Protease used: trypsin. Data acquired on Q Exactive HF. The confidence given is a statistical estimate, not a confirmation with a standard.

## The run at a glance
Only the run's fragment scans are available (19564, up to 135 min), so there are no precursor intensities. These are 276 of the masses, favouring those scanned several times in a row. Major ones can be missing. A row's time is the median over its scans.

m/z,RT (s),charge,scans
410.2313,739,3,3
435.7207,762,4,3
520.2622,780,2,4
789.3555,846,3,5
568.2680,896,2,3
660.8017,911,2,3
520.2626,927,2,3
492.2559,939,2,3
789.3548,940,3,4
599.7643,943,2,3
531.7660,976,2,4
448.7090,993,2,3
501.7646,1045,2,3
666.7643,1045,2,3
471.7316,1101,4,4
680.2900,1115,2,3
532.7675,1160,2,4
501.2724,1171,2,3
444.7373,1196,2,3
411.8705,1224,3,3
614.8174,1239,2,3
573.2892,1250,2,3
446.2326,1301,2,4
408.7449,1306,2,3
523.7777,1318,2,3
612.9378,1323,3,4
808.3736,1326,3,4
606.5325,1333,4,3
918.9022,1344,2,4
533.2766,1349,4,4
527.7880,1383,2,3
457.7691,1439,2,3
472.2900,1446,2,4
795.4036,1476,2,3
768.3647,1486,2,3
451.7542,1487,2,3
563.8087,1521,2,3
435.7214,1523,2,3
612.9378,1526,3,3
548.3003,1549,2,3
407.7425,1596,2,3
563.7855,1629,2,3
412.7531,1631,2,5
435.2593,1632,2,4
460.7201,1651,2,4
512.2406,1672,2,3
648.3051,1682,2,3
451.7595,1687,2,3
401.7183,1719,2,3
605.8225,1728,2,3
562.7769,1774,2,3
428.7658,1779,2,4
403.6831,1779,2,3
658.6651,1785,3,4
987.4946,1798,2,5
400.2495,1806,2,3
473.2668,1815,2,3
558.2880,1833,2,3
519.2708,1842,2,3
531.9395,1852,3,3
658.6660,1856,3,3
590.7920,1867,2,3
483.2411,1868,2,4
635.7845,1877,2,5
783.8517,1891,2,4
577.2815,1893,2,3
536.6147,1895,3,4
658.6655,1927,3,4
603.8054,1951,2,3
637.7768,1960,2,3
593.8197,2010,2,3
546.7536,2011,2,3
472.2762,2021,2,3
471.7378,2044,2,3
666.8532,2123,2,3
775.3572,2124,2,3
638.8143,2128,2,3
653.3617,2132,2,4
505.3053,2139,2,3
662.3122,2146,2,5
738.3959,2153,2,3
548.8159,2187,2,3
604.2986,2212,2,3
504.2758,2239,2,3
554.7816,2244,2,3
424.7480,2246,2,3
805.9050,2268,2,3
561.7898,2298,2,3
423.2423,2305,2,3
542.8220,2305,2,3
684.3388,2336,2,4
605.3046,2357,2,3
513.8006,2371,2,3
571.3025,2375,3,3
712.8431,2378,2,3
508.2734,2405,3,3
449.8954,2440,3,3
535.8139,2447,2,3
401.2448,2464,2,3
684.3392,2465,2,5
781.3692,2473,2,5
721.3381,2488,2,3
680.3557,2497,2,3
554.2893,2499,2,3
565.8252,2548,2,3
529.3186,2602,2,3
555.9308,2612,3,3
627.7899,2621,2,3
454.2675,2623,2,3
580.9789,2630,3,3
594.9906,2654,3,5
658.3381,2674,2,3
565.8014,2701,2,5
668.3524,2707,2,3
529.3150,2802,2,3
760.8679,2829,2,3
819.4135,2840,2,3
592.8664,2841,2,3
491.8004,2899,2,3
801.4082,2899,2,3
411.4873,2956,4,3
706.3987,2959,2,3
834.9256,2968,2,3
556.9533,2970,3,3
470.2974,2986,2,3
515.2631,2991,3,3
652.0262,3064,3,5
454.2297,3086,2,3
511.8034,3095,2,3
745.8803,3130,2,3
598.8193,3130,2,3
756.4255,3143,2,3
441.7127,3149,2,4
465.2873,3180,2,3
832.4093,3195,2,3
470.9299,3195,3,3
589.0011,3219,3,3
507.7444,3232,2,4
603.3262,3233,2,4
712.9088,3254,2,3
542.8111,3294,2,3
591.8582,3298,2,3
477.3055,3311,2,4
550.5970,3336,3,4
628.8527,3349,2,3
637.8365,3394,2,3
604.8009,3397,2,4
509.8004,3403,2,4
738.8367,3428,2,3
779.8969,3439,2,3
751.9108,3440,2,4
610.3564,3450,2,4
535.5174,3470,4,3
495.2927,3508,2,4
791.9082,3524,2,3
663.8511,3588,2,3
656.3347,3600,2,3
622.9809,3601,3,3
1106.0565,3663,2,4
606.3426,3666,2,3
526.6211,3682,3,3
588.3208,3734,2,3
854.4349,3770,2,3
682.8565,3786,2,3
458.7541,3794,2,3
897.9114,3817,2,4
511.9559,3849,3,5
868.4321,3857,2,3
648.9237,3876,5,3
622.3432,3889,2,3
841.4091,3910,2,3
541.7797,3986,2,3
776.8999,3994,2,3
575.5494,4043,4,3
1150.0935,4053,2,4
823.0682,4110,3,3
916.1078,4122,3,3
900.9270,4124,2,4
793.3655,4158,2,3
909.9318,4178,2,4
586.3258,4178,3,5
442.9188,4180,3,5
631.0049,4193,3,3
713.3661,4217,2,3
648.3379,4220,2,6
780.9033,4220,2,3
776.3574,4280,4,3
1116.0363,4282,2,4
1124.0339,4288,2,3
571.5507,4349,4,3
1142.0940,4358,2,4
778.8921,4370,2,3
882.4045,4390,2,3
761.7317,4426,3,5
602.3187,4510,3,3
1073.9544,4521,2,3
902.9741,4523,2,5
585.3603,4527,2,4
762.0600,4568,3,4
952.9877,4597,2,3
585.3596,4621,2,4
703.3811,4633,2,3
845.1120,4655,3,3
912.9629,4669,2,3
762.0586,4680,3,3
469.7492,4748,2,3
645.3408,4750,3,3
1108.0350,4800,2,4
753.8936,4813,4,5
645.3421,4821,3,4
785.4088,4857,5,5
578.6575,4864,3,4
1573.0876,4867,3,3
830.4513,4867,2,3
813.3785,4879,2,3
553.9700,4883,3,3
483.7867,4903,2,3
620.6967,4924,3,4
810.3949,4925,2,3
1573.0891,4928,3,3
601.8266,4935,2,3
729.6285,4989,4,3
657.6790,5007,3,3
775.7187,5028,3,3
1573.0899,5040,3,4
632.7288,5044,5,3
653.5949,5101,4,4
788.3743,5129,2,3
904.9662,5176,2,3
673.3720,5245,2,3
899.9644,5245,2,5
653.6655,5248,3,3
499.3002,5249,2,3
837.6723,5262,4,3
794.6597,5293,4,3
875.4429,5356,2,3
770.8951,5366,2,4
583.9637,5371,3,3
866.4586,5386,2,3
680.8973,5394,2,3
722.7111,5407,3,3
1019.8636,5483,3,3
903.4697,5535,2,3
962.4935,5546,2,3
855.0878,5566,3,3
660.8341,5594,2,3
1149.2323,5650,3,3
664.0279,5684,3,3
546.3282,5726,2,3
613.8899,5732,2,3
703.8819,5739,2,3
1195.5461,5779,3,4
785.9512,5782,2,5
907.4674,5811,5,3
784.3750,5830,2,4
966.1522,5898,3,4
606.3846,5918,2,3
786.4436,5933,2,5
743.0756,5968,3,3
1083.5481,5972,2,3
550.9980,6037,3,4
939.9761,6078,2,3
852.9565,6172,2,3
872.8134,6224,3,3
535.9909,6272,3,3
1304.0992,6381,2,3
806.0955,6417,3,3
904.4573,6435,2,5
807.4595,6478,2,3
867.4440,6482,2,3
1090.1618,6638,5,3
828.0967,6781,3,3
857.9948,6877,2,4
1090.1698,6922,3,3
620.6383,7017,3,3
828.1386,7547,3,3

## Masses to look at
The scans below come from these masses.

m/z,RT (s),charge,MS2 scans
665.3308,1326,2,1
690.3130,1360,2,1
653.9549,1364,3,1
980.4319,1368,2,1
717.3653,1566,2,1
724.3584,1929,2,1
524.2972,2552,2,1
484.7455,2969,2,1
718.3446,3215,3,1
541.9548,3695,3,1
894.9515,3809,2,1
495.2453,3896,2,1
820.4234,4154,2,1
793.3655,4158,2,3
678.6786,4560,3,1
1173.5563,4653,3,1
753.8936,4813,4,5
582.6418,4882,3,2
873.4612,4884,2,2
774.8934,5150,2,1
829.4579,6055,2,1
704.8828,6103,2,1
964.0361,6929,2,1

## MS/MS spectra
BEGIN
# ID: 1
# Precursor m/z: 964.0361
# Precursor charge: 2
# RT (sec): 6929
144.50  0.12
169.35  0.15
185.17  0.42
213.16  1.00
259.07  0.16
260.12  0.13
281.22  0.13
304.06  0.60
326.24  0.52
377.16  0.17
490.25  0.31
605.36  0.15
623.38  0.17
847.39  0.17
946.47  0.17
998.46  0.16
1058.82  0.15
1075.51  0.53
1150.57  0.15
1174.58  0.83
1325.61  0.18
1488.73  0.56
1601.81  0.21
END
Peak assignments: 377.16 y3 +DDK, 490.25 y4 +L, 847.39 y7 +EDL, 946.47 y8 +V, 1075.51 y9 +E, 1174.58 y10 +V, 1488.73 y13 +SNI, 1601.81 y14 +L, 213.16 b2 +VL, 326.24 b3 +L, 623.38 b6-NH3, 185.17 a2
What it could be:
  VLLLSNIVEVEDLLDDK (confident)

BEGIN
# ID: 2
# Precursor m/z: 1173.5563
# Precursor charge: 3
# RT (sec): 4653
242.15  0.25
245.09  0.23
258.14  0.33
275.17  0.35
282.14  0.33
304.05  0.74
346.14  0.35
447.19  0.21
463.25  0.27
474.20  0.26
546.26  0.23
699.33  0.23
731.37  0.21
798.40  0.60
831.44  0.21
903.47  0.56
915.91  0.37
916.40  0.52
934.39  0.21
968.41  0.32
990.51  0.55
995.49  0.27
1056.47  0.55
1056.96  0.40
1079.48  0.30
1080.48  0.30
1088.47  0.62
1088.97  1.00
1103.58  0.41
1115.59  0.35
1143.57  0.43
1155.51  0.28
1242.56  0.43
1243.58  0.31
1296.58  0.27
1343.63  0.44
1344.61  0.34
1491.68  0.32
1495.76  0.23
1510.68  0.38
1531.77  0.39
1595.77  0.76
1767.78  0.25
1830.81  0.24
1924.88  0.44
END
Peak assignments: 275.17 y2 +QK, 995.49 y8, 1155.51 y9 +C[+57.0215], 1242.56 y10 +S, 1830.81 y15, 915.91 y15 2+, 1088.47 y18 2+ +PM[+15.9949]T, 731.37 b6, 1143.57 b11, 258.14 y2-NH3, 1056.47 y18-CH4SO 2+, 1079.48 y18-H2O 2+, 346.14 int TPM[+15.9949], 447.19 int TPM[+15.9949]T, 1088.97 y18 2+ isotope
What it could be:
  VLQFNEVGANAVTPM[+15.9949]TPENFTSC[+57.0215]GFM[+15.9949]QQIQK (fairly confident)

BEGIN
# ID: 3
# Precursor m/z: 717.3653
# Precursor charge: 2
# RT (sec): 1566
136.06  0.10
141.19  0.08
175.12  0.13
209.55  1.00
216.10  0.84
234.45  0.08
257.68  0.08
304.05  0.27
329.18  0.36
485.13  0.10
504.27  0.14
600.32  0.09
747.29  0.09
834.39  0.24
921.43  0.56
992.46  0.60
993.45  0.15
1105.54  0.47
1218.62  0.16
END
Peak assignments: 175.12 y1 +R, 504.27 y4 +ETV, 834.39 y8, 921.43 y9 +S, 992.46 y10 +A, 1105.54 y11 +L, 1218.62 y12 +I, 216.10 b2 +SQ, 329.18 b3 +I
What it could be:
  SQILASGSADETVR (confident)

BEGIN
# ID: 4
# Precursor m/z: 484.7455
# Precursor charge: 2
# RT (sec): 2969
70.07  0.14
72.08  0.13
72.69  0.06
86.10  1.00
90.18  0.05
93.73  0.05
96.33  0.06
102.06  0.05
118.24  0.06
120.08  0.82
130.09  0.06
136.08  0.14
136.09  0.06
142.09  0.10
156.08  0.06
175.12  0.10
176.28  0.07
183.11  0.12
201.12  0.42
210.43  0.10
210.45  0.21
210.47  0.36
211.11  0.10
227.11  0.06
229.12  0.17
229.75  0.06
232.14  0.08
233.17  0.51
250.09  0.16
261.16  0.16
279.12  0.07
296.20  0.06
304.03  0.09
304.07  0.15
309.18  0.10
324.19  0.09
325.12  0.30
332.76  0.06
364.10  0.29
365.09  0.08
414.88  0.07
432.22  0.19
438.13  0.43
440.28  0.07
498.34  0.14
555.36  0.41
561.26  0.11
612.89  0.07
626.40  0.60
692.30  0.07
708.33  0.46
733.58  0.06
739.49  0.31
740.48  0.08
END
Peak assignments: 175.12 y1 +R, 232.14 y2 +G, 432.22 y4 +AE, 561.26 y5 +E, 708.33 y6 +F, 261.16 b2 +FL, 233.17 a2, 86.10 immonium L/I, 102.06 immonium E, 120.08 immonium F
What it could be:
  FLFEAEGR (confident)

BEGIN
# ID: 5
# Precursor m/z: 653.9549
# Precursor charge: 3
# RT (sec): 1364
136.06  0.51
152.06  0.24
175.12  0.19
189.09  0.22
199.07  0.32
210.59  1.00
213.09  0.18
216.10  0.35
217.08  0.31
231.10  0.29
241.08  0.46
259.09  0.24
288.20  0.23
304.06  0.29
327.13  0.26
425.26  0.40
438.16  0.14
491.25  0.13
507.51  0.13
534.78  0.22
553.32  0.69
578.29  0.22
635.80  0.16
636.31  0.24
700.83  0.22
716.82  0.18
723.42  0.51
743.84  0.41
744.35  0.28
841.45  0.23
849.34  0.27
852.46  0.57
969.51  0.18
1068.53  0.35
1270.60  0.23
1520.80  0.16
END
Peak assignments: 175.12 y1 +R, 288.20 y2 +L, 425.26 y3 +H, 553.32 y4 +Q, 723.42 y6 +AV, 852.46 y7 +E, 1068.53 y9 +SE, 534.78 y9 2+, 578.29 y10 2+ +S, 1270.60 y11 +D, 635.80 y11 2+, 743.84 y13 2+ +SE, 259.09 b2 +EE, 241.08 b2-H2O, 231.10 a2, 189.09 int ES-CO, 199.07 int ES-H2O, 216.10 int SQ, 217.08 int ES
What it could be:
  EESQSEDSSEEAVQHLR (confident)

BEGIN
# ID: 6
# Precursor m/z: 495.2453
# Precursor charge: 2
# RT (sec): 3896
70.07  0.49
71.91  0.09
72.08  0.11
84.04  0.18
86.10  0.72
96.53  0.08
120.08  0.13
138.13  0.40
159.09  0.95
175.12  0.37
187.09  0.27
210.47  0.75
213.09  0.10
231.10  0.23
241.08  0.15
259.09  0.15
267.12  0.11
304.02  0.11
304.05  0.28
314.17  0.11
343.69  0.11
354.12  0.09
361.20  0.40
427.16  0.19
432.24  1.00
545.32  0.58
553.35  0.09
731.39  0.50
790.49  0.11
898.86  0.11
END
Peak assignments: 175.12 y1 +R, 361.20 y2 +W, 432.24 y3 +A, 545.32 y4 +L, 731.39 y5 +W, 259.09 b2 +EE, 241.08 b2-H2O, 427.16 b3-H2O, 231.10 a2, 84.04 immonium E-H2O, 86.10 immonium L/I, 159.09 immonium W
What it could be:
  EEWLAWR (confident)

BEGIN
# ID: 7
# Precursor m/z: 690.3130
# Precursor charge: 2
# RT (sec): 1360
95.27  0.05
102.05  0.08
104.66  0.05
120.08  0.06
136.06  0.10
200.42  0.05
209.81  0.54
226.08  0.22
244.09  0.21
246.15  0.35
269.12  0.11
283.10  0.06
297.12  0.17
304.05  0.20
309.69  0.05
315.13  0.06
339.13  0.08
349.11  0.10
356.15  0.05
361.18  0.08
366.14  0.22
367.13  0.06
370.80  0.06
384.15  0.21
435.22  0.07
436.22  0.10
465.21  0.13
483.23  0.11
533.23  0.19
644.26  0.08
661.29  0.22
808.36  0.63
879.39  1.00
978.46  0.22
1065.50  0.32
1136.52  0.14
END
Peak assignments: 246.15 y2 +AR, 361.18 y3 +D, 533.23 y5 +GD, 661.29 y6 +Q, 808.36 y7 +F, 879.39 y8 +A, 978.46 y9 +V, 1065.50 y10 +S, 1136.52 y11 +A, 244.09 b2 +EN, 315.13 b3 +A, 644.26 y6-NH3, 226.08 b2-H2O, 297.12 b3-H2O, 384.15 b4-H2O, 102.05 a1, 120.08 immonium F
What it could be:
  ENASVAFQGDDAR (confident)

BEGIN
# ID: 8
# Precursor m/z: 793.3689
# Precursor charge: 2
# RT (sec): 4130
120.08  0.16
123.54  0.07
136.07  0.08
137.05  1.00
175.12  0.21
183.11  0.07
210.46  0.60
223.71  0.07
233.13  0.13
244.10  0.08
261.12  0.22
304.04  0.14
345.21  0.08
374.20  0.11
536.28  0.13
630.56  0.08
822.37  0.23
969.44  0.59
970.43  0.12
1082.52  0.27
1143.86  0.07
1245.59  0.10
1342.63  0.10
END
Peak assignments: 175.12 y1 +R, 536.28 y4 +FVD, 822.37 y7 +NGD, 969.44 y8 +F, 1082.52 y9 +L, 1245.59 y10 +Y, 1342.63 y11 +P, 244.10 b2 +EN, 233.13 int PY-CO, 261.12 int PY, 374.20 int PYL, 120.08 immonium F, 136.07 immonium Y
What it could be:
  ENPYLFNGDFVDR (confident)

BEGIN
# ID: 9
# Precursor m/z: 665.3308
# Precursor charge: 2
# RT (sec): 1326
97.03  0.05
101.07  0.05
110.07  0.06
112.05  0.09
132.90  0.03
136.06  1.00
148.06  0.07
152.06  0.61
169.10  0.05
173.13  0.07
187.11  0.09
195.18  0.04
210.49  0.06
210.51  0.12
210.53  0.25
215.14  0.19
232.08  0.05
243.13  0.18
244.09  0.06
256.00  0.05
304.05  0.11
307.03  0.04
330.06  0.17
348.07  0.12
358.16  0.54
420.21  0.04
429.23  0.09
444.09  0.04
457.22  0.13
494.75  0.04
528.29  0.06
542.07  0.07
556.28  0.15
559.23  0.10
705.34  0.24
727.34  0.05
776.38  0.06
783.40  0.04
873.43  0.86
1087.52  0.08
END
Peak assignments: 420.21 y4, 705.34 y7 +PST, 873.43 y9 +PA, 1087.52 y11 +DV, 243.13 b2 +IE, 358.16 b3 +D, 215.14 a2
What it could be:
  IEDVPAPSTSADK (confident)

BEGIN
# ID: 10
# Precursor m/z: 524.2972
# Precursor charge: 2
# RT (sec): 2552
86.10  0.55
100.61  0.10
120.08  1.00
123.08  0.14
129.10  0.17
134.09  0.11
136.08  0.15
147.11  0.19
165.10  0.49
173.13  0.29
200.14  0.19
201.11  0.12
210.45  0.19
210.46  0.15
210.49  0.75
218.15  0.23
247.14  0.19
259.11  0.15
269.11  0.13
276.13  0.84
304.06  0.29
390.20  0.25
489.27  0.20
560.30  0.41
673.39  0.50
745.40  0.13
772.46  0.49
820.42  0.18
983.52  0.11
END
Peak assignments: 147.11 y1 +K, 218.15 y2 +A, 390.20 y4 +GD, 560.30 y6 +AV, 673.39 y7 +I, 772.46 y8 +V, 276.13 b2 +FQ, 129.10 y1-H2O, 200.14 y2-H2O, 259.11 b2-NH3, 86.10 immonium L/I, 120.08 immonium F
What it could be:
  FQVIAVGDAK (confident)

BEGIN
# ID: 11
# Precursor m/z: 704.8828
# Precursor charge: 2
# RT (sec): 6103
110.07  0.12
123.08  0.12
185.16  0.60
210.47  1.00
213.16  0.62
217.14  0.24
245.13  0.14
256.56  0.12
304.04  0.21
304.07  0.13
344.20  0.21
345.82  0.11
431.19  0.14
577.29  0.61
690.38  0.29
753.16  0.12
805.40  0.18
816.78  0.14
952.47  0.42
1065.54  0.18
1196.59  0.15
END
Peak assignments: 577.29 y5, 690.38 y6 +L, 805.40 y7 +D, 952.47 y8 +F, 1065.54 y9 +L, 1196.59 y10 +M, 213.16 b2 +IV, 344.20 b3 +M, 185.16 a2, 217.14 int ML-CO, 245.13 int ML, 431.19 int PGFE
What it could be:
  IVMLFDLPGFEK (confident)

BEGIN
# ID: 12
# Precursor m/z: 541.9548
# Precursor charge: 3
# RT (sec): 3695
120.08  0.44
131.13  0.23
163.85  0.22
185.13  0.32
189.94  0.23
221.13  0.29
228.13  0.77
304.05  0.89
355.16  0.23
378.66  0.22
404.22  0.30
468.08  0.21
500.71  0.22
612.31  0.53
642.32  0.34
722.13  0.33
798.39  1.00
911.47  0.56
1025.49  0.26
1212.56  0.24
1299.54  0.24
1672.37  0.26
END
Peak assignments: 404.22 y4, 612.31 y6 +AH, 798.39 y7 +W, 911.47 y8 +L, 642.32 y12 2+, 228.13 b3 +AGV, 185.13 int IA
What it could be:
  AGVIAATELWAHAADK (fairly confident)

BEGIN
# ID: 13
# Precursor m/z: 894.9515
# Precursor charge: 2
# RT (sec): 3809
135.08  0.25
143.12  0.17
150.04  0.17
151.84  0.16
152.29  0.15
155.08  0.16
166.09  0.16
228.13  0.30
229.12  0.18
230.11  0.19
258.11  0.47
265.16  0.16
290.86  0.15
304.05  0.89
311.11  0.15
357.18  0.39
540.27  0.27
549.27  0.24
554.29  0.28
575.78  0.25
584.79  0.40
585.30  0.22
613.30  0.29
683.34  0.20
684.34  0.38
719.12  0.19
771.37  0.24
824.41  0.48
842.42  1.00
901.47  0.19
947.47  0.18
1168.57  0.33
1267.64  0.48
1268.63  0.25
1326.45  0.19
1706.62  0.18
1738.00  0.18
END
Peak assignments: 166.09 y1 +F, 265.16 y2 +V, 947.47 y9, 613.30 b5, 684.34 b6 +A, 771.37 b7 +S, 842.42 b8 +A, 549.27 b11 2+ +PGT, 1168.57 b12 +A, 584.79 b12 2+, 1267.64 b13 +V, 824.41 b8-H2O, 540.27 b11-H2O 2+, 575.78 b12-H2O 2+, 155.08 int PG, 228.13 int VQ, 229.12 int EV, 230.11 int ASA, 258.11 int QE, 554.29 int PGTAVQ
What it could be:
  LQSHFASAPGTAVQEVF (confident)

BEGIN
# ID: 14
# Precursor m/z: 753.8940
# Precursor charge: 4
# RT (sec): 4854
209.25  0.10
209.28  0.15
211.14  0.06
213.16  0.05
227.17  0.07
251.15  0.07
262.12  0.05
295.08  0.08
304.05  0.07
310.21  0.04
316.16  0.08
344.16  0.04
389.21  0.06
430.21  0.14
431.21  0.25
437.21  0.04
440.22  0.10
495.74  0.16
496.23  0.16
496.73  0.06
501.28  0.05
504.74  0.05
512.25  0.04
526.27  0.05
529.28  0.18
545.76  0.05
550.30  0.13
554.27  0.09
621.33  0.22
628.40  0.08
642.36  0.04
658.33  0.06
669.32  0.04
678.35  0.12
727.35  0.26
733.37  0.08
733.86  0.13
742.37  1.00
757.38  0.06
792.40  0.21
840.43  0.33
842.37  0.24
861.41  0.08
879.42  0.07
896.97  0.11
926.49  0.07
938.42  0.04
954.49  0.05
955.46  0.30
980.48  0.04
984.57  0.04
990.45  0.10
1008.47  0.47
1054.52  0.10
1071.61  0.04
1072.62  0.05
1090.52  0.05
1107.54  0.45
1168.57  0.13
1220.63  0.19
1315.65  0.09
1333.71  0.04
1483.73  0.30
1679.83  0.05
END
Peak assignments: no ion series assigned
What it could be: not identified

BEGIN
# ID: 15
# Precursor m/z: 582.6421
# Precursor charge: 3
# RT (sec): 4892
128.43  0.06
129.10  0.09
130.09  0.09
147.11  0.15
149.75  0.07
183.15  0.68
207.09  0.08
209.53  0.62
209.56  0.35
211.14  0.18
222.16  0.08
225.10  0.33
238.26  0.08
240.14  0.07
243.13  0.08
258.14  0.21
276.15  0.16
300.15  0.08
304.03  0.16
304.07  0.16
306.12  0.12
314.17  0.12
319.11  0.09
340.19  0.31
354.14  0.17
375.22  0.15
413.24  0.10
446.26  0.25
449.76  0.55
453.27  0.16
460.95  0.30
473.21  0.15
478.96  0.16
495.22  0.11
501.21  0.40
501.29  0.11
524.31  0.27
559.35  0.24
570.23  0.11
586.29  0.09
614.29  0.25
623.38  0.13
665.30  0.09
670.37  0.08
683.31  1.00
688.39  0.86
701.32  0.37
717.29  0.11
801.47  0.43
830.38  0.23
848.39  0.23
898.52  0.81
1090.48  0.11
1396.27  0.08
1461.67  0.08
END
Peak assignments: 147.11 y1 +K, 276.15 y2 +E, 375.22 y3 +V, 446.26 y4 +A, 559.35 y5 +L, 688.39 y6 +E, 801.47 y7 +I, 898.52 y8 +P, 449.76 y8 2+, 225.10 b2 +HS, 354.14 b3 +E, 501.21 b4 +F, 614.29 b5 +I, 701.32 b6 +S, 848.39 b7 +F, 129.10 y1-H2O, 130.09 y1-NH3, 258.14 y2-H2O, 670.37 y6-H2O, 207.09 b2-H2O, 683.31 b6-H2O, 830.38 b7-H2O, 473.21 a4, 586.29 a5, 183.15 int PI-CO, 211.14 int PI, 243.13 int IE, 300.15 int AVE, 314.17 int ELA, 340.19 int PIE, 413.24 int ELAV, 453.27 int PIEL, 524.31 int PIELA
What it could be:
  HSEFISFPIELAVEK (confident)

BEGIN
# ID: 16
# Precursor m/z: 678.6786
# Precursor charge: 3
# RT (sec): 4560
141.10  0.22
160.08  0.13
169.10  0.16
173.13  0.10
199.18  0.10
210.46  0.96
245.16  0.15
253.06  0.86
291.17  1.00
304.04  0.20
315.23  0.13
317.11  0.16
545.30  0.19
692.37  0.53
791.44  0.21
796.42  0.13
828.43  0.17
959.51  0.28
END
Peak assignments: 545.30 y5, 692.37 y6 +F, 791.44 y7 +V, 959.51 y9 +PA, 199.18 a2
What it could be:
  LLDDM[+15.9949]QTLEPAVFSSVPR (tentative)

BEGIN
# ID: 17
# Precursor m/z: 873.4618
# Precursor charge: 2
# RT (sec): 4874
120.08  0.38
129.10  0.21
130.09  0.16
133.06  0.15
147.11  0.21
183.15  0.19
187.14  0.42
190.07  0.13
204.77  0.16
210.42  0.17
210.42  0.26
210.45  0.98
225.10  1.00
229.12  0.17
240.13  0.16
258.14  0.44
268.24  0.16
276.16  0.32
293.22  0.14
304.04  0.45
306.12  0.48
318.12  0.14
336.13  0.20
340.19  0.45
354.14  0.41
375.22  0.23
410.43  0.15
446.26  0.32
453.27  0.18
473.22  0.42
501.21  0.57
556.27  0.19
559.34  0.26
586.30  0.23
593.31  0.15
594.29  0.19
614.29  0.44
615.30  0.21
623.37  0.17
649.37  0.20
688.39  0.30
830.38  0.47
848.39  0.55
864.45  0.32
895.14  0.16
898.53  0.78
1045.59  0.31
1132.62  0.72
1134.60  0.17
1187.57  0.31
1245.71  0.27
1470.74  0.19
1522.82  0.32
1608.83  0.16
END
Same neutral mass as scan 15, in a different charge state and at about the same time. Recurring here: scan 15's b7, y1, y2, y3, y4, y5, y6 and y8.
Peak assignments: 147.11 y1 +K, 276.16 y2 +E, 375.22 y3 +V, 446.26 y4 +A, 559.34 y5 +L, 688.39 y6 +E, 898.53 y8 +PI, 1045.59 y9 +F, 1132.62 y10 +S, 1245.71 y11 +I, 1608.83 y14 +SEF, 225.10 b2 +HS, 354.14 b3 +E, 501.21 b4 +F, 614.29 b5 +I, 848.39 b7 +SF, 473.22 b8 2+ +P, 1187.57 b10 +IE, 594.29 b10 2+, 1470.74 b13 +LAV, 129.10 y1-H2O, 130.09 y1-NH3, 258.14 y2-H2O, 336.13 b3-H2O, 830.38 b7-H2O, 586.30 a5, 864.45 parent-H2O 2+, 229.12 int VE, 340.19 int PIE, 120.08 immonium F
What it could be:
  HSEFISFPIELAVEK (confident)

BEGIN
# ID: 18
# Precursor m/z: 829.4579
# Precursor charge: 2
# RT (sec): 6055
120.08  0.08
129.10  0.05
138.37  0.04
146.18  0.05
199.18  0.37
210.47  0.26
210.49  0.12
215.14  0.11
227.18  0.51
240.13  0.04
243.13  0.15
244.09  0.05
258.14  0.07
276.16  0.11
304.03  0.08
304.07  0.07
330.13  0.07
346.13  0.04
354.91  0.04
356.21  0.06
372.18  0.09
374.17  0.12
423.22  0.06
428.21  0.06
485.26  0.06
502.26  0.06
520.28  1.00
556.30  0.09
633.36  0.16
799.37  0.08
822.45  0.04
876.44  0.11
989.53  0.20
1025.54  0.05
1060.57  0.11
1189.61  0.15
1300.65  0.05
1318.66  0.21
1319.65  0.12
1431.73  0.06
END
Peak assignments: 276.16 y2 +EK, 423.22 y3 +F, 520.28 y4 +P, 633.36 y5 +L, 876.44 y7 +NE, 989.53 y8 +L, 1060.57 y9 +A, 1189.61 y10 +E, 1318.66 y11 +E, 1431.73 y12 +I, 227.18 b2 +LL, 1025.54 b9, 129.10 y1-H2O, 258.14 y2-H2O, 502.26 y4-H2O, 1300.65 y11-H2O, 199.18 a2, 215.14 int IE-CO, 243.13 int IE, 244.09 int NE, 330.13 int EEA, 356.21 int LIE, 372.18 int IEE, 374.17 int PFE, 428.21 int EALN, 485.26 int LIEE, 120.08 immonium F
What it could be:
  LLIEEALNELPFEK (confident)

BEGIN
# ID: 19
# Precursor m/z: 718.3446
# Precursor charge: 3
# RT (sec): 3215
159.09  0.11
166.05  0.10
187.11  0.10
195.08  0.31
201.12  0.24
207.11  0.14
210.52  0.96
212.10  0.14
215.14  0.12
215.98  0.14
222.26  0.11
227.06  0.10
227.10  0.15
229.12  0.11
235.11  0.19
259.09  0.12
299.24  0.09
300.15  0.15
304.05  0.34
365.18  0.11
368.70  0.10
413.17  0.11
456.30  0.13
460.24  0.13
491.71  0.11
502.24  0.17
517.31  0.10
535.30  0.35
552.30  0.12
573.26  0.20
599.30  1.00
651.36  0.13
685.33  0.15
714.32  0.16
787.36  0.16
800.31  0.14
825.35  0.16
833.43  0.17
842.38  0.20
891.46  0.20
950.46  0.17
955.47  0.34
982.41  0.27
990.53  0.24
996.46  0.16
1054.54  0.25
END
Peak assignments: 365.18 y3 +M[+15.9949]AK, 502.24 y4 +H, 599.30 y5 +P, 300.15 y5 2+, 714.32 y6 +D, 842.38 y7 +Q, 955.47 y8 +L, 1054.54 y9 +V, 212.10 b2 +NP, 800.31 b8, 201.12 y2-NH3, 535.30 y5-CH4SO, 825.35 y7-NH3, 891.46 y8-CH4SO, 990.53 y9-CH4SO, 195.08 b2-NH3, 982.41 b10-H2O
What it could be:
  NPEADDSALSVVLQDPHM[+15.9949]AK (fairly confident)

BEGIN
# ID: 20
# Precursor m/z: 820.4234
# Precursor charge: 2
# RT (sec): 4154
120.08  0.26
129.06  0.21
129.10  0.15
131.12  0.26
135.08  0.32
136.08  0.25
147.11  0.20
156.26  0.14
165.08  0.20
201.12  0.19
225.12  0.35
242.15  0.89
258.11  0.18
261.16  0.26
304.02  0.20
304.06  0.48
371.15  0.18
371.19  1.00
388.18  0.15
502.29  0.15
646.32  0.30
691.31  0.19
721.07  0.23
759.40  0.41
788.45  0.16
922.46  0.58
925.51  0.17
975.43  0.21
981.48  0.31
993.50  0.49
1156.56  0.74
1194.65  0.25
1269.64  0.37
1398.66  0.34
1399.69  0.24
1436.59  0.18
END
Peak assignments: 147.11 y1 +K, 261.16 y2 +N, 646.32 y6, 759.40 y7 +L, 922.46 y8 +Y, 993.50 y9 +A, 1156.56 y10 +Y, 1269.64 y11 +I, 1398.66 y12 +E, 242.15 b2 +IQ, 371.19 b3 +E, 129.10 y1-H2O, 225.12 b2-NH3, 258.11 int QE, 136.08 immonium Y
What it could be:
  IQEIYAYLQDAANK (confident)

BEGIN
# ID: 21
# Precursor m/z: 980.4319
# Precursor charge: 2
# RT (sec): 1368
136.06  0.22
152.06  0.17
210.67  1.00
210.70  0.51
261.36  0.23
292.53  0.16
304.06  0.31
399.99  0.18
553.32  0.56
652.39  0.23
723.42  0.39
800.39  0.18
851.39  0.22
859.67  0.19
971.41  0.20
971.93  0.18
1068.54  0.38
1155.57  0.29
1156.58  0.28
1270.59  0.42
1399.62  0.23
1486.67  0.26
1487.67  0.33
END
Same neutral mass as scan 5, in a different charge state and at about the same time. The peaks in common include that scan's y4, y6, y9 and y11.
Peak assignments: 553.32 y4, 652.39 y5 +V, 723.42 y6 +A, 1068.54 y9 +SEE, 1155.57 y10 +S, 1270.59 y11 +D, 1399.62 y12 +E, 1486.67 y13 +S, 851.39 y15 2+ +SQ, 971.41 parent-H2O 2+, 971.93 parent-NH3 2+, 1487.67 y13 isotope
What it could be:
  EESQSEDSSEEAVQHLR (confident)

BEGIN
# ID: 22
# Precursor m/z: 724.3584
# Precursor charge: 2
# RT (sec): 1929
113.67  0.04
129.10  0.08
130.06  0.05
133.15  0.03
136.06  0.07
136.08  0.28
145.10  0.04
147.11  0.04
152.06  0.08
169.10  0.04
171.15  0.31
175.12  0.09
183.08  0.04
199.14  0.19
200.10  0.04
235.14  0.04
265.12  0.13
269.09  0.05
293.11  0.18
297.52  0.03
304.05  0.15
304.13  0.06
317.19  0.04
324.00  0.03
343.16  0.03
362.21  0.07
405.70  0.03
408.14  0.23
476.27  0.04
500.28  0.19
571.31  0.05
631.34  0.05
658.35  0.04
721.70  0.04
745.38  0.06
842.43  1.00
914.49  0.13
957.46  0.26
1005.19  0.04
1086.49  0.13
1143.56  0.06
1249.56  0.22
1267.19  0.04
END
Peak assignments: 175.12 y1 +R, 500.28 y4 +PID, 571.31 y5 +A, 658.35 y6 +S, 745.38 y7 +S, 842.43 y8 +P, 957.46 y9 +D, 1086.49 y10 +E, 1249.56 y11 +Y, 199.14 b2 +VV, 362.21 b3 +Y, 171.15 a2, 169.10 int AP, 265.12 int YE-CO, 293.11 int YE, 408.14 int YED, 136.08 immonium Y
What it could be:
  VVYEDPSSAPIDR (confident)

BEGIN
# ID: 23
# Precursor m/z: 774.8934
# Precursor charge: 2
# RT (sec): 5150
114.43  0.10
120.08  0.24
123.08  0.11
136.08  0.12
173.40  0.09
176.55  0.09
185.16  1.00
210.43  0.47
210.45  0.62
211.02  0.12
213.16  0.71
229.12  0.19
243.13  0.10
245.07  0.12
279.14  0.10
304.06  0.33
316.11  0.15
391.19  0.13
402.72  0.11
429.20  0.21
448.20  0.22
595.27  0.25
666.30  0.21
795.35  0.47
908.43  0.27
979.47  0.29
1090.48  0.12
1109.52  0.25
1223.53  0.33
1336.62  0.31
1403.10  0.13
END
Peak assignments: 391.19 y3 +EDK, 448.20 y4 +G, 595.27 y5 +F, 666.30 y6 +A, 795.35 y7 +E, 908.43 y8 +I, 979.47 y9 +A, 1223.53 y11 +DE, 1336.62 y12 +L, 213.16 b2 +VL, 1090.48 y10-H2O, 185.16 a2, 229.12 int LD, 243.13 int IE, 245.07 int DE, 316.11 int DEA, 120.08 immonium F
What it could be:
  VLLDEAIEAFGEDK (confident)

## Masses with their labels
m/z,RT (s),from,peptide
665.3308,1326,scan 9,IEDVPAPSTSADK
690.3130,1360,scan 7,ENASVAFQGDDAR
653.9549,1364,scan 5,EESQSEDSSEEAVQHLR
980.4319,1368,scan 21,EESQSEDSSEEAVQHLR
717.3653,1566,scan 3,SQILASGSADETVR
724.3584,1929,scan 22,VVYEDPSSAPIDR
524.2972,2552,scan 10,FQVIAVGDAK
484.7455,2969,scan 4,FLFEAEGR
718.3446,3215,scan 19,NPEADDSALSVVLQDPHM[+15.9949]AK
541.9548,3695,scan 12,AGVIAATELWAHAADK
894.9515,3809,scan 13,LQSHFASAPGTAVQEVF
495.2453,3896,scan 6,EEWLAWR
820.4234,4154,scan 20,IQEIYAYLQDAANK
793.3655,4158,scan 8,ENPYLFNGDFVDR
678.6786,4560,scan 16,LLDDM[+15.9949]QTLEPAVFSSVPR (uncertain)
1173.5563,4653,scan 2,VLQFNEVGANAVTPM[+15.9949]TPENFTSC[+57.0215]GFM[+15.9949]QQIQK
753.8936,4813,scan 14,unlabelled
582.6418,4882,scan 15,HSEFISFPIELAVEK
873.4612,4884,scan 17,HSEFISFPIELAVEK
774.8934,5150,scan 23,VLLDEAIEAFGEDK
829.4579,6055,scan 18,LLIEEALNELPFEK
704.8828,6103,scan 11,IVMLFDLPGFEK
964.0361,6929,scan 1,VLLLSNIVEVEDLLDDK